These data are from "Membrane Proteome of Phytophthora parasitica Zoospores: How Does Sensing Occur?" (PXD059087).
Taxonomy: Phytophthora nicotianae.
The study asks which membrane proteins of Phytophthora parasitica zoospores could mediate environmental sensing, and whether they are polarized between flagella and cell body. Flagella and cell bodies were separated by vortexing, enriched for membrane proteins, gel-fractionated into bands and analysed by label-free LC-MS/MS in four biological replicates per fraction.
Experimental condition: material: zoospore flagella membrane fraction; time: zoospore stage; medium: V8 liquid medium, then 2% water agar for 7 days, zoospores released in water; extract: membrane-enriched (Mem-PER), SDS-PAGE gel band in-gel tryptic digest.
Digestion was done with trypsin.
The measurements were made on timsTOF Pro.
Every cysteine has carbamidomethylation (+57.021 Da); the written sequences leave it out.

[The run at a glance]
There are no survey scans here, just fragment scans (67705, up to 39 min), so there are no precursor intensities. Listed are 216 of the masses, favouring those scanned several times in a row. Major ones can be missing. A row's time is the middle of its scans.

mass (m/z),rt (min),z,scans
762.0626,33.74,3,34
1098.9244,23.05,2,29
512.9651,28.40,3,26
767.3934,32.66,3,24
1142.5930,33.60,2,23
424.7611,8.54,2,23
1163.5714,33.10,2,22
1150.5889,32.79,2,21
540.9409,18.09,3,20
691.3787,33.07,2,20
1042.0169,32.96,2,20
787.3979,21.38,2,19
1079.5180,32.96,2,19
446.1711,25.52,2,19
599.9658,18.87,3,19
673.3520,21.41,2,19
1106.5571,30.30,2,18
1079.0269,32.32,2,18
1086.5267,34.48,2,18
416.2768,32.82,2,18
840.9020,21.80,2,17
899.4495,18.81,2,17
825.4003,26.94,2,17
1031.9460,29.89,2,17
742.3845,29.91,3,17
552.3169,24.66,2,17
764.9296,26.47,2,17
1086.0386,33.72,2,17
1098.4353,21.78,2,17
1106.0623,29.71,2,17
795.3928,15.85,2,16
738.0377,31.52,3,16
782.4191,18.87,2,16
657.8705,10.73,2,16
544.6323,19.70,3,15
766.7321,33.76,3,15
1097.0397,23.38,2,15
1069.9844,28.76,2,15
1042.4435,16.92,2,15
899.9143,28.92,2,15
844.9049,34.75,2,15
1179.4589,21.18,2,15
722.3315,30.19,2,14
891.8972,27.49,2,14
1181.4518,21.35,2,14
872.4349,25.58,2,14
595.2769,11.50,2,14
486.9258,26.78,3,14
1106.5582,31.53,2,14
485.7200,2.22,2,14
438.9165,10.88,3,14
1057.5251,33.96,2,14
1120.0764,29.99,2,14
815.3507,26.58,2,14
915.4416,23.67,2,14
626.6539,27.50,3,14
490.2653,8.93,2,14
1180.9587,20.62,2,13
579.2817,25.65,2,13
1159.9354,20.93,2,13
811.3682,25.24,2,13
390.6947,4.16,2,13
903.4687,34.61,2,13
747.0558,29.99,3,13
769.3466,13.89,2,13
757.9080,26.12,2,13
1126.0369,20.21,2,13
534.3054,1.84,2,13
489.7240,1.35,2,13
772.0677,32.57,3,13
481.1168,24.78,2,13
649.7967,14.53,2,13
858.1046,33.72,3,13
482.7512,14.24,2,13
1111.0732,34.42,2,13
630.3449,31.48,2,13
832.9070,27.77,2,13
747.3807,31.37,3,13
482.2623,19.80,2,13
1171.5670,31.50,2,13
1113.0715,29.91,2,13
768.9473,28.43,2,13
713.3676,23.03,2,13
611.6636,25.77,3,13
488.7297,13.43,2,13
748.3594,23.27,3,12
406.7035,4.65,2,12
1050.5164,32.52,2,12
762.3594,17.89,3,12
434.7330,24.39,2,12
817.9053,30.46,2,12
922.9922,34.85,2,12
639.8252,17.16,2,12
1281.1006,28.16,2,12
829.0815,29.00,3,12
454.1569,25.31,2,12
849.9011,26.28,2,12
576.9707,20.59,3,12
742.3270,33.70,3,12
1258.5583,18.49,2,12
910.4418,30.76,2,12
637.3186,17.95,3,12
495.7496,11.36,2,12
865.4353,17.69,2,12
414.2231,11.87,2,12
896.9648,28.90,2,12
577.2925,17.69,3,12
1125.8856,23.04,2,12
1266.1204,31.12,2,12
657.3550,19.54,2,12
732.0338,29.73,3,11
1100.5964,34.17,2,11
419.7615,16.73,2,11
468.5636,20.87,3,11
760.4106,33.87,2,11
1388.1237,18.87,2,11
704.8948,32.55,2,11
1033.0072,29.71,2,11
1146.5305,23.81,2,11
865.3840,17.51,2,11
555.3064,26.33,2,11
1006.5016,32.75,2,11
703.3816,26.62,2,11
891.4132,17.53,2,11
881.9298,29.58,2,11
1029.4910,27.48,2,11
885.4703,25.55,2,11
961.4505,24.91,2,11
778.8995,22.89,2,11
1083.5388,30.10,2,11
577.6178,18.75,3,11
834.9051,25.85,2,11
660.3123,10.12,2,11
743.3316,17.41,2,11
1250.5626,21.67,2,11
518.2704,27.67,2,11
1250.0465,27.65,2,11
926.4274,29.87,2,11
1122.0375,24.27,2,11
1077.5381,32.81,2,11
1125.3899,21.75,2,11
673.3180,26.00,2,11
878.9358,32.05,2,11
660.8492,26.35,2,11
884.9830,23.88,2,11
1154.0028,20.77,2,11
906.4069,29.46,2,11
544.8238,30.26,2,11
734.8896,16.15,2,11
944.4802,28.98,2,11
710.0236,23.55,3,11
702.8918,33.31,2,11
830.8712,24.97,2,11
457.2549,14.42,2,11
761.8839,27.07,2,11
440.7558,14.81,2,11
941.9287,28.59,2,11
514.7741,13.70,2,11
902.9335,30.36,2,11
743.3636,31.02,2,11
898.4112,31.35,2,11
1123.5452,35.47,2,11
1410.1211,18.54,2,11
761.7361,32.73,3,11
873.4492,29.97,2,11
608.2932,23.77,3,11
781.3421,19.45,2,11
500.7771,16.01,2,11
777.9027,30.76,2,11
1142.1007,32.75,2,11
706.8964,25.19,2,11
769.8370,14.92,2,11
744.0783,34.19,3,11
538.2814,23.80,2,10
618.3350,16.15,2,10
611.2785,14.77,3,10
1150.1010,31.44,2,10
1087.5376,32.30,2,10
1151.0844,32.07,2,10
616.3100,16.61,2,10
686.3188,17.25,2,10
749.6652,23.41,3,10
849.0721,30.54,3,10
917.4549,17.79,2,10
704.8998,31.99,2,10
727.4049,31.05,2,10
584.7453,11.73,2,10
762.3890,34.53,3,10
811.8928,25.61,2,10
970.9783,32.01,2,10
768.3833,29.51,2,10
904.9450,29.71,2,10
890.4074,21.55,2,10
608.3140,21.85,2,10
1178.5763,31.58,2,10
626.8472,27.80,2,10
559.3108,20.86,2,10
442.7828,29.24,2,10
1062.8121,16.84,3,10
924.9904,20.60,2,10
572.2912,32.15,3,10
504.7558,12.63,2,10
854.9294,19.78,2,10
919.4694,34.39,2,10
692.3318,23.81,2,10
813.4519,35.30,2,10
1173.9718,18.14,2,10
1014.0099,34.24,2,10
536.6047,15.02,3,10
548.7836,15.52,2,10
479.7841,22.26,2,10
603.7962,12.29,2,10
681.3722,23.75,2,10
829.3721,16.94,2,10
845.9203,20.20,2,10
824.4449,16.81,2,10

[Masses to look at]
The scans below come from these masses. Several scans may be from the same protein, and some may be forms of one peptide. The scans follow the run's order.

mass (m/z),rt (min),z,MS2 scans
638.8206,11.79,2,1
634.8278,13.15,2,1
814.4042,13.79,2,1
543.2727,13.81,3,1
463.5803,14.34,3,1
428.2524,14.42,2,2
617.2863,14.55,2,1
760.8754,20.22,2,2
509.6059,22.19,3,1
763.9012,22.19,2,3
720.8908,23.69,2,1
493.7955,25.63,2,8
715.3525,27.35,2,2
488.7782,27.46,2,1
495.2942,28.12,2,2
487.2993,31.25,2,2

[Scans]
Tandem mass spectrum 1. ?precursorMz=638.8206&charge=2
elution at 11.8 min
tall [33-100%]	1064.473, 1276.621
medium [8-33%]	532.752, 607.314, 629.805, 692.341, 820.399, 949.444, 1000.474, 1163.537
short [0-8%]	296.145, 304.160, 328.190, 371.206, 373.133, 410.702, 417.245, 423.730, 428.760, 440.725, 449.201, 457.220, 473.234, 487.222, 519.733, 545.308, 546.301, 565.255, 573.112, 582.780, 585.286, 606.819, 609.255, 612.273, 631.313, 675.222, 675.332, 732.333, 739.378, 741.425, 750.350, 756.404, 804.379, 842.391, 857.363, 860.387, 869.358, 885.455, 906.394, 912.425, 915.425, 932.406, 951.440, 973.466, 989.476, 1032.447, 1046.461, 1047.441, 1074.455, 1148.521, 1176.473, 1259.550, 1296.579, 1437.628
Interpretation: IVDEQM(ox)QLER [confident, 99%]
Fragment matches:
1064.473	y(8)
1276.621	prec
1163.537	y(9)
1000.474	y(8)-CH4SO
692.341	y(5)
820.399	y(6)
949.444	y(7)
629.805	prec-H2O++
1047.441	y(8)-NH3
732.333	b(6)
932.406	y(7)-NH3
328.190	b(3)
606.819	prec-CH4SO++
417.245	y(3)
860.387	b(7)
373.133	internal DEQ
756.404	y(6)-CH4SO
304.160	y(2)
410.702	y(6)++
585.286	b(5)
1046.461	y(8)-H2O
545.308	y(4)
973.466	b(8)

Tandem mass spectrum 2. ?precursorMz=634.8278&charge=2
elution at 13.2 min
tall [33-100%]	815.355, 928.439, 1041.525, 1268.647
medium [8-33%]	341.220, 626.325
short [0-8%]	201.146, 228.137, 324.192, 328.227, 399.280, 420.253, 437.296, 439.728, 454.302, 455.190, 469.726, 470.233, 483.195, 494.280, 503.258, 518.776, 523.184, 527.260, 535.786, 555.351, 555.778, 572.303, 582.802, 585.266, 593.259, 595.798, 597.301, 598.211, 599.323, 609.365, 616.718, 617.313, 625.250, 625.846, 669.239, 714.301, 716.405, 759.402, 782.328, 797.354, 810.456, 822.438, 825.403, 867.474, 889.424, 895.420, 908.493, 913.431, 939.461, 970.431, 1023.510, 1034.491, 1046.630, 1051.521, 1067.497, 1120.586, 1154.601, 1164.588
Interpretation: NILLTEDHDAK [confident, 99%]
Fragment matches:
1268.647	prec
1041.525	y(9)
928.439	y(8)
815.355	y(7)
626.325	prec-NH3++
341.220	b(3)
1051.521	b(9)
797.354	y(7)-H2O
714.301	y(6)
1023.510	y(9)-H2O
585.266	y(5)
228.137	b(2)
1154.601	y(10)
470.233	y(4)
454.302	b(4)
1034.491	b(9)-NH3
555.351	b(5)
324.192	b(3)-NH3

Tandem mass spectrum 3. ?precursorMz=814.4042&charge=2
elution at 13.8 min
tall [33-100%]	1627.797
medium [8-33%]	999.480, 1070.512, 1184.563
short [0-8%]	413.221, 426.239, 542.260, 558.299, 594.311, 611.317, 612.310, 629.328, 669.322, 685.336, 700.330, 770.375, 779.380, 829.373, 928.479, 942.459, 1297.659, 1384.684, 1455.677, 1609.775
Interpretation: ATASLNAGIESAEHEK [confident, 99%]
Fragment matches:
1627.797	prec
999.480	y(9)
1184.563	y(11)
1070.512	y(10)
829.373	y(7)
700.330	y(6)
942.459	y(8)
1384.684	y(13)
629.328	b(7)
770.375	y(15)-NH3++
413.221	y(3)
928.479	b(10)
426.239	b(5)-H2O
669.322	b(8)-NH3
611.317	b(7)-H2O
542.260	y(4)

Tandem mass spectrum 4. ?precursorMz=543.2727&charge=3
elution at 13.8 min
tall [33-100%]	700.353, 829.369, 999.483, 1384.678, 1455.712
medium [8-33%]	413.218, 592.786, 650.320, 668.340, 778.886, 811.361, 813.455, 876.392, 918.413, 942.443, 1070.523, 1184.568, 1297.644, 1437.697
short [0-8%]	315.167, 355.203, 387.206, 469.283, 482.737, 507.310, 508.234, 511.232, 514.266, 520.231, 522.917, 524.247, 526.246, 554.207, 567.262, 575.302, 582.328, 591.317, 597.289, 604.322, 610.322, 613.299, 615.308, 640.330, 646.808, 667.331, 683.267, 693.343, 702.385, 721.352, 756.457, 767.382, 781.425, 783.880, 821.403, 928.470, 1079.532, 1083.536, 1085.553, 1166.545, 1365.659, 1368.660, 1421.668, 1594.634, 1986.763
The same neutral mass as scan 3, at another charge and at about the same time. The peaks in common include that scan's b(10), y(3), y(7), y(8), y(9), y(10), y(11) and y(13).
Interpretation: ATASLNAGIESAEHEK [confident, 99%]
Fragment matches:
1455.712	y(14)
1384.678	y(13)
829.369	y(7)
999.483	y(9)
1070.523	y(10)
592.786	y(11)++
942.443	y(8)
1437.697	y(14)-H2O
1297.644	y(12)
1184.568	y(11)
811.361	y(7)-H2O
413.218	y(3)
778.886	y(15)++
668.340	b(8)-H2O
1166.545	y(11)-H2O
613.299	y(5)
640.330	y(12)-H2O++
781.425	b(9)-H2O
315.167	internal SLN
524.247	y(4)-H2O
928.470	b(10)

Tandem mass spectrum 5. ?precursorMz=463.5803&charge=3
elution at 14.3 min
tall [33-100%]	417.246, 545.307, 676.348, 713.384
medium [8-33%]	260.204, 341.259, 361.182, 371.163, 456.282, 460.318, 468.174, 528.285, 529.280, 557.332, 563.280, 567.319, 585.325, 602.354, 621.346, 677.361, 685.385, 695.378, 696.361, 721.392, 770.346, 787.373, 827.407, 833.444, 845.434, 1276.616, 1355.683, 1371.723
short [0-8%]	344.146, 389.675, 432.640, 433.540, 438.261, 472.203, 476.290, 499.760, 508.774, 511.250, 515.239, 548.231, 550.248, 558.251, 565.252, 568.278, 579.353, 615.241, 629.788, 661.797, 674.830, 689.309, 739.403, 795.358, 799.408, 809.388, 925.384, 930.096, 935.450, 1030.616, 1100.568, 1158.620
Interpretation: KIVDEQMQLER [confident, 99%]
Fragment matches:
545.307	y(4)
713.384	b(6)
417.246	y(3)
676.348	y(5)
585.325	b(5)
696.361	b(6)-NH3
557.332	a(5)
787.373	y(6)-NH3
567.319	b(5)-H2O
695.378	b(6)-H2O
456.282	b(4)
341.259	b(3)
685.385	a(6)
344.146	internal VDE
472.203	internal VDEQ

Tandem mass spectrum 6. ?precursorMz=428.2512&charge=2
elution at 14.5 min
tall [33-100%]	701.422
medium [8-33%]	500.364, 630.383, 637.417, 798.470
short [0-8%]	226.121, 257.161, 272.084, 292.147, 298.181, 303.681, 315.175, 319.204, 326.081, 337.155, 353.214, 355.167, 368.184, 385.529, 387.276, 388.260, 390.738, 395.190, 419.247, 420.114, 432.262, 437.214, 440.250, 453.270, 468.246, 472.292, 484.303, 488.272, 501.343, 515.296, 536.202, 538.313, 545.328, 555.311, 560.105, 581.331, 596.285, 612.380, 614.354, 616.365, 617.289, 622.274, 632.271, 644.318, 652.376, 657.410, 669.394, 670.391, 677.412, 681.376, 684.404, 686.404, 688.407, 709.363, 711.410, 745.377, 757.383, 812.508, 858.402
Interpretation: GPAELLQK [confident, 99%]
Fragment matches:
701.422	y(6)
630.383	y(5)
798.470	y(7)
501.343	y(4)
684.404	y(6)-NH3
581.331	b(6)
388.260	y(3)
468.246	b(5)
612.380	y(5)-H2O
440.250	a(5)
390.738	y(7)-H2O++
226.121	b(3)
257.161	y(2)-H2O
355.167	b(4)
419.247	prec-H2O++
337.155	b(4)-H2O

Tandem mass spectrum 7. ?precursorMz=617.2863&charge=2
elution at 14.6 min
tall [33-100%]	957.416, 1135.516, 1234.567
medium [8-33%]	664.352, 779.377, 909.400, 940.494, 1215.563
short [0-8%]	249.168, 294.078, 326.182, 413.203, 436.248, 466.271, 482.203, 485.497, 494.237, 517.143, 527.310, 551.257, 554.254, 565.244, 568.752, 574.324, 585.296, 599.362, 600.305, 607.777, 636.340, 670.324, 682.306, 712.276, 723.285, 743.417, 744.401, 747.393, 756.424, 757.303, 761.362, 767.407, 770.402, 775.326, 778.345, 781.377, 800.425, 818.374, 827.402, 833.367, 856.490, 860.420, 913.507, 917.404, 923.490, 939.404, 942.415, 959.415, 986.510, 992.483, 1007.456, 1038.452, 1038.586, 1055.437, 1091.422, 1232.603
Interpretation: YIPSHATGIDC [probable, 85%]
Fragment matches:
957.416	y(9)
940.494	b(9)
939.404	y(9)-H2O
294.078	y(2)
494.237	internal PSHAT
827.402	b(8)
551.257	internal PSHATG

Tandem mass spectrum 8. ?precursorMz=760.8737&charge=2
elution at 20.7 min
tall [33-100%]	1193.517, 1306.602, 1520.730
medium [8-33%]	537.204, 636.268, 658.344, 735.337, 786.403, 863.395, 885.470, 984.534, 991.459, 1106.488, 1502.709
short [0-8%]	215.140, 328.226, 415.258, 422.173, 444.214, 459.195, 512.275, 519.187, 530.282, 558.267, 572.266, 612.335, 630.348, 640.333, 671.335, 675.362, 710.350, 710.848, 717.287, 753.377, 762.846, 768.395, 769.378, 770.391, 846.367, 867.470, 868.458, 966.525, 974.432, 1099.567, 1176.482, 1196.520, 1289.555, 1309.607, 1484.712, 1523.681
Interpretation: TLISDQGEM(ox)AGNLR [likely, 65%]; TLISQDGEM(ox)AGNLR [unlikely, 10%]
The peaks leave doubt about the order of one residue pair.
Fragment matches under the best match:
1306.602	y(12)
1193.517	y(11)
1106.488	y(10)
863.395	y(8)
991.459	b(9)
658.344	b(6)
1289.555	y(12)-NH3
974.432	b(9)-NH3
328.226	b(3)
846.367	y(8)-NH3
530.282	b(5)
415.258	b(4)
1176.482	y(11)-NH3
640.333	b(6)-H2O
710.848	y(13)++ isotope
512.275	b(5)-H2O
630.348	a(6)
710.350	y(13)++
215.140	b(2)

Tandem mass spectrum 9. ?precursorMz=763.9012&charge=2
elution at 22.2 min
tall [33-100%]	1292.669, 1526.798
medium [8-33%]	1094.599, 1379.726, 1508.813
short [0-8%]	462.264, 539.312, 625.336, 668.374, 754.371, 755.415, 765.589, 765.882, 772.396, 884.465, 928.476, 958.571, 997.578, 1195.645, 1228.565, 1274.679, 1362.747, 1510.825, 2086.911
Interpretation: FSPTPLEGVHSSLR [confident, 99%]
Fragment matches:
1526.798	prec
1094.599	y(10)
1379.726	y(13)
1274.679	y(12)-H2O
755.415	y(7)
884.465	y(8)
462.264	y(4)
1195.645	y(11)
928.476	b(9)
754.371	b(7)-H2O
772.396	b(7)
625.336	b(6)-H2O

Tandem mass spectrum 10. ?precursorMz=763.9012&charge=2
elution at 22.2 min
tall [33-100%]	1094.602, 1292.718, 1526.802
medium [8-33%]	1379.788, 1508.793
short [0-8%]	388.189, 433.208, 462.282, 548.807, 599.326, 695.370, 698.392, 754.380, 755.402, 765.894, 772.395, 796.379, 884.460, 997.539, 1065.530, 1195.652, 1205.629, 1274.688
Same precursor as scan 9 and at about the same time. The peaks in common include that scan's b(7), y(7), y(8), y(10) and y(11).
Interpretation: FSPTPLEGVHSSLR [confident, 99%]
Fragment matches:
1526.802	prec
1292.718	y(12)
1094.602	y(10)
755.402	y(7)
1195.652	y(11)
433.208	b(4)
1274.688	y(12)-H2O
599.326	y(5)
884.460	y(8)
1065.530	b(10)
698.392	y(6)
997.539	y(9)
754.380	b(7)-H2O
772.395	b(7)

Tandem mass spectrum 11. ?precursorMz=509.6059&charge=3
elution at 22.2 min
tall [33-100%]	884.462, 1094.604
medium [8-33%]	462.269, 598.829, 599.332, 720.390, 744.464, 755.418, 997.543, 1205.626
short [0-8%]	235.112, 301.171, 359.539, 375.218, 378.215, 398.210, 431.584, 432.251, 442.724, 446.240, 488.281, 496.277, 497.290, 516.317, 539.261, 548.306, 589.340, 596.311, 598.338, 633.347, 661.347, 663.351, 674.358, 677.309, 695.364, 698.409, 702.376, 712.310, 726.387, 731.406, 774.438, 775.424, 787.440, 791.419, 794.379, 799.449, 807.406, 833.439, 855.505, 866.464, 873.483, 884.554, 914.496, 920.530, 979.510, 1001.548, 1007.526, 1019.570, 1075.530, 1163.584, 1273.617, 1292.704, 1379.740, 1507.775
The same neutral mass as scan 9, at another charge and at about the same time. Recurring here: scan 9's y(4), y(7), y(8), y(10) and y(13).
Interpretation: FSPTPLEGVHSSLR [confident, 99%]
Fragment matches:
1094.604	y(10)
884.462	y(8)
599.332	y(5)
755.418	y(7)
997.543	y(9)
462.269	y(4)
1292.704	y(12)
866.464	y(8)-H2O
598.338	y(11)++
496.277	internal PLEGV
698.409	y(6)
1379.740	y(13)
378.215	y(7)++
235.112	b(2)

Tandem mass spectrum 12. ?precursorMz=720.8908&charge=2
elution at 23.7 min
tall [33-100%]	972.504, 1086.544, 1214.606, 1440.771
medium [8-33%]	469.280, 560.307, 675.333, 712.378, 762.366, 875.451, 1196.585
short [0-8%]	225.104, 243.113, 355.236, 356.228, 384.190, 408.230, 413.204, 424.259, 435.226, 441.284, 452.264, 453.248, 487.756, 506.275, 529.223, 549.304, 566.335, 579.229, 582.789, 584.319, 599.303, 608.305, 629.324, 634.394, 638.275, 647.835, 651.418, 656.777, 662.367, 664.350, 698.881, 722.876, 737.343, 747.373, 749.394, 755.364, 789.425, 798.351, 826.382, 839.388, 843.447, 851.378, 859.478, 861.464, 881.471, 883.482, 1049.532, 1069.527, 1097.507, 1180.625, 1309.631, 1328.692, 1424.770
Interpretation: LLQNPLSDPSSAAK [confident, 99%]
Fragment matches:
972.504	y(10)
1440.771	prec
1214.606	y(12)
1086.544	y(11)
762.366	y(8)
560.307	y(6)
469.280	b(4)
675.333	y(7)
712.378	prec-NH3++
875.451	y(9)
355.236	b(3)
413.204	internal PLSD
881.471	b(8)
664.350	y(13)++
441.284	a(4)
453.248	internal LQNP
549.304	b(5)-NH3
1069.527	y(11)-NH3
566.335	b(5)

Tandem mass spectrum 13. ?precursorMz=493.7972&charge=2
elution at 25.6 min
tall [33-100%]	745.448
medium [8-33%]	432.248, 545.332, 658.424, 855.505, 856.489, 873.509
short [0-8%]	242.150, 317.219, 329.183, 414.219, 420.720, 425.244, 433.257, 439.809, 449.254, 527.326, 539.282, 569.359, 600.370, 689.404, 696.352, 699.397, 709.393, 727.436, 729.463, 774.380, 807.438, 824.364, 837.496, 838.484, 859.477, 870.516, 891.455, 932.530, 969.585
Interpretation: IQSLLN(deam)GIK [confident, 99%]
Fragment matches:
745.448	y(7)
873.509	y(8)
856.489	y(8)-NH3
545.332	y(5)
855.505	y(8)-H2O
432.248	y(4)
658.424	y(6)
727.436	y(7)-H2O
329.183	b(3)
425.244	b(4)-NH3
242.150	b(2)
709.393	b(7)-H2O
317.219	y(3)

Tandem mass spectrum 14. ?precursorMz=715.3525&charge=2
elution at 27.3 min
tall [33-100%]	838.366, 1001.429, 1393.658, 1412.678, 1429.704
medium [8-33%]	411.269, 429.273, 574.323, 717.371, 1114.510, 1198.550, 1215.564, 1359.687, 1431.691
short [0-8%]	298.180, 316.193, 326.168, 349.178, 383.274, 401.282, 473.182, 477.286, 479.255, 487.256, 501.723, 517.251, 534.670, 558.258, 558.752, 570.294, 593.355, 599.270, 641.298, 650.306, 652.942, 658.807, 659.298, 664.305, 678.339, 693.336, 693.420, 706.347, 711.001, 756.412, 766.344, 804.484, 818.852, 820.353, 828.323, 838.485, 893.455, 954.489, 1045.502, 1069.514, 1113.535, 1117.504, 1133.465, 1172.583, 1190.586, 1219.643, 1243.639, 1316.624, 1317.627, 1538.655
Interpretation: LTTLYCDLTSDK [confident, 99%]
Fragment matches:
1001.429	y(8)
1429.704	prec
838.366	y(7)
1215.564	y(10)
1114.510	y(9)
1198.550	y(10)-NH3
574.323	b(5)-H2O
429.273	b(4)
411.269	b(4)-H2O
298.180	b(3)-H2O
678.339	y(6)
706.347	prec-H2O++
316.193	b(3)
349.178	y(3)
1317.627	y(11) isotope
658.807	y(11)++
599.270	y(10)-H2O++
650.306	y(11)-NH3++
1316.624	y(11)
479.255	internal TTLY
820.353	y(7)-H2O

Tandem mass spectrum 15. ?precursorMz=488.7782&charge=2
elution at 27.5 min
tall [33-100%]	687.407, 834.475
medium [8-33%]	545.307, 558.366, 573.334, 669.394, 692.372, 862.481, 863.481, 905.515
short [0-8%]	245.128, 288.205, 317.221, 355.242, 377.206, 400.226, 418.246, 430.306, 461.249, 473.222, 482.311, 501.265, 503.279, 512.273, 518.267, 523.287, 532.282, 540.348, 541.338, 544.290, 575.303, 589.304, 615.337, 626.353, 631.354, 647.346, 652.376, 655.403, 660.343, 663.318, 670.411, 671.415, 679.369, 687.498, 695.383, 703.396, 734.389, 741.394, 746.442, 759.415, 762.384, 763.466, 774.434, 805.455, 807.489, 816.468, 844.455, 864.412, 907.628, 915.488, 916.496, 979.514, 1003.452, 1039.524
Interpretation: AAFEQLLGK [confident, 99%]
Fragment matches:
834.475	y(7)
687.407	y(6)
558.366	y(5)
905.515	y(8)
669.394	y(6)-H2O
518.267	internal FEQL
430.306	y(4)
660.343	b(6)
317.221	y(3)
816.468	y(7)-H2O
541.338	y(5)-NH3

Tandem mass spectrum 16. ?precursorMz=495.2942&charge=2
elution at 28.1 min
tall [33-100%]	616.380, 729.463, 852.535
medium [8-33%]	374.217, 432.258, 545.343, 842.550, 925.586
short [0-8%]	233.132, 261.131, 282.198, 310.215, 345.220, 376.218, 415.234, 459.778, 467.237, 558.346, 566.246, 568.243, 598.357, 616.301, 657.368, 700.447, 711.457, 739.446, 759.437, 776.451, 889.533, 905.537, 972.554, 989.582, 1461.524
Interpretation: M(ox)LIALSGIR [confident, 99%]
Fragment matches:
729.463	y(7)
616.380	y(6)
545.343	y(5)
842.550	y(8)
374.217	b(3)
432.258	y(4)
233.132	a(2)
310.215	b(3)-CH4SO
415.234	y(4)-NH3
711.457	y(7)-H2O
989.582	prec
261.131	b(2)

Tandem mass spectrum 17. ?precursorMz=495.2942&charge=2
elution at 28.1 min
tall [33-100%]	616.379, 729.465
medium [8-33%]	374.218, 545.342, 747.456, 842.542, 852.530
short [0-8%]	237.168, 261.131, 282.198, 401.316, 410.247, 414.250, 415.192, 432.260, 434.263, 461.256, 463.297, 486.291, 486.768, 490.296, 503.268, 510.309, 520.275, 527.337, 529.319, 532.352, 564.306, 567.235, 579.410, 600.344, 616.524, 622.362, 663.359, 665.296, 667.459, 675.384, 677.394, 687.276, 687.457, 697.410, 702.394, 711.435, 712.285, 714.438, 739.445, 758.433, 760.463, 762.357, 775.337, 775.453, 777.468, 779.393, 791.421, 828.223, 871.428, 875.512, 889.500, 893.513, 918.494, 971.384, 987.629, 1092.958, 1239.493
Same precursor as scan 16 and at about the same time. The peaks in common include scan 16's b(2), b(3), y(4), y(5), y(6), y(7) and y(8).
Interpretation: M(ox)LIALSGIR [confident, 99%]
Fragment matches:
729.465	y(7)
616.379	y(6)
545.342	y(5)
842.542	y(8)
374.218	b(3)
463.297	prec-CH4SO++
432.260	y(4)
261.131	b(2)
486.291	prec-H2O++
527.337	y(5)-H2O
414.250	y(4)-H2O
702.394	b(7)

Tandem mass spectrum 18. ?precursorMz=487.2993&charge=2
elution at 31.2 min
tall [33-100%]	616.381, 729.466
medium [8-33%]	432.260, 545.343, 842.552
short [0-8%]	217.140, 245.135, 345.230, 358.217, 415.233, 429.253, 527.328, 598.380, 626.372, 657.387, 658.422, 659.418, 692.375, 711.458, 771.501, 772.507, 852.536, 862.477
Against scan 16, this peptide measures about 15.99 Da lighter. The peaks in common include that scan's y(4), y(5), y(6), y(7) and y(8). Shifted by that mass: that scan's b(2) to 245.135.
Interpretation: MLIALSGIR [confident, 99%]
Fragment matches:
729.466	y(7)
616.381	y(6)
545.343	y(5)
842.552	y(8)
432.260	y(4)
245.135	b(2)
358.217	b(3)
217.140	a(2)
429.253	b(4)
598.380	y(6)-H2O
345.230	y(3)
527.328	y(5)-H2O
711.458	y(7)-H2O
415.233	y(4)-NH3

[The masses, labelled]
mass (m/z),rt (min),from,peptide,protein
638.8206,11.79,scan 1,IVDEQM(ox)QLER,Acyl-CoA dehydrogenase (W2HIV8)
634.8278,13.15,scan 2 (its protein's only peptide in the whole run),NILLTEDHDAK,TKL/DRK protein kinase (W2I1X7) (rests on one peptide)
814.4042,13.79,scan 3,ATASLNAGIESAEHEK,Acyl-CoA dehydrogenase (W2HIV8)
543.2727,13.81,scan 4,ATASLNAGIESAEHEK,Acyl-CoA dehydrogenase (W2HIV8)
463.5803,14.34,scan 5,KIVDEQMQLER,Acyl-CoA dehydrogenase (W2HIV8)
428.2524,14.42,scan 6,GPAELLQK,Acyl-CoA dehydrogenase (W2HIV8)
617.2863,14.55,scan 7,YIPSHATGIDC,Acyl-CoA dehydrogenase (W2HIV8)
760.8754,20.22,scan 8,TLISDQGEM(ox)AGNLR (uncertain),-
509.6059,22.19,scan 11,FSPTPLEGVHSSLR,Acyl-CoA dehydrogenase (W2HIV8)
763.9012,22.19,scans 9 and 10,FSPTPLEGVHSSLR,Acyl-CoA dehydrogenase (W2HIV8)
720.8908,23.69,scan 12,LLQNPLSDPSSAAK,Acyl-CoA dehydrogenase (W2HIV8)
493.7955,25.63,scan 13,IQSLLN(deam)GIK,Acyl-CoA dehydrogenase (W2HIV8)
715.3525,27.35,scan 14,LTTLYCDLTSDK,Acyl-CoA dehydrogenase (W2HIV8)
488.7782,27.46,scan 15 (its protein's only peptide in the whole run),AAFEQLLGK,cGMP-dependent protein kinase (W2LH10) (rests on one peptide)
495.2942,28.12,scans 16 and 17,M(ox)LIALSGIR,Acyl-CoA dehydrogenase (W2HIV8)
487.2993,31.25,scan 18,MLIALSGIR,Acyl-CoA dehydrogenase (W2HIV8)

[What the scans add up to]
- Scans 1, 3, 4, 5, 6, 7, 9, 10, 11, 12, 13, 14, 16, 17 and 18: 10 peptides of Acyl-CoA dehydrogenase (L915_01971, W2HIV8). These scans cover residues 430-438, 450-463, 473-494, 513-523, 541-556, 558-578 and 600-610 of its 610 residues.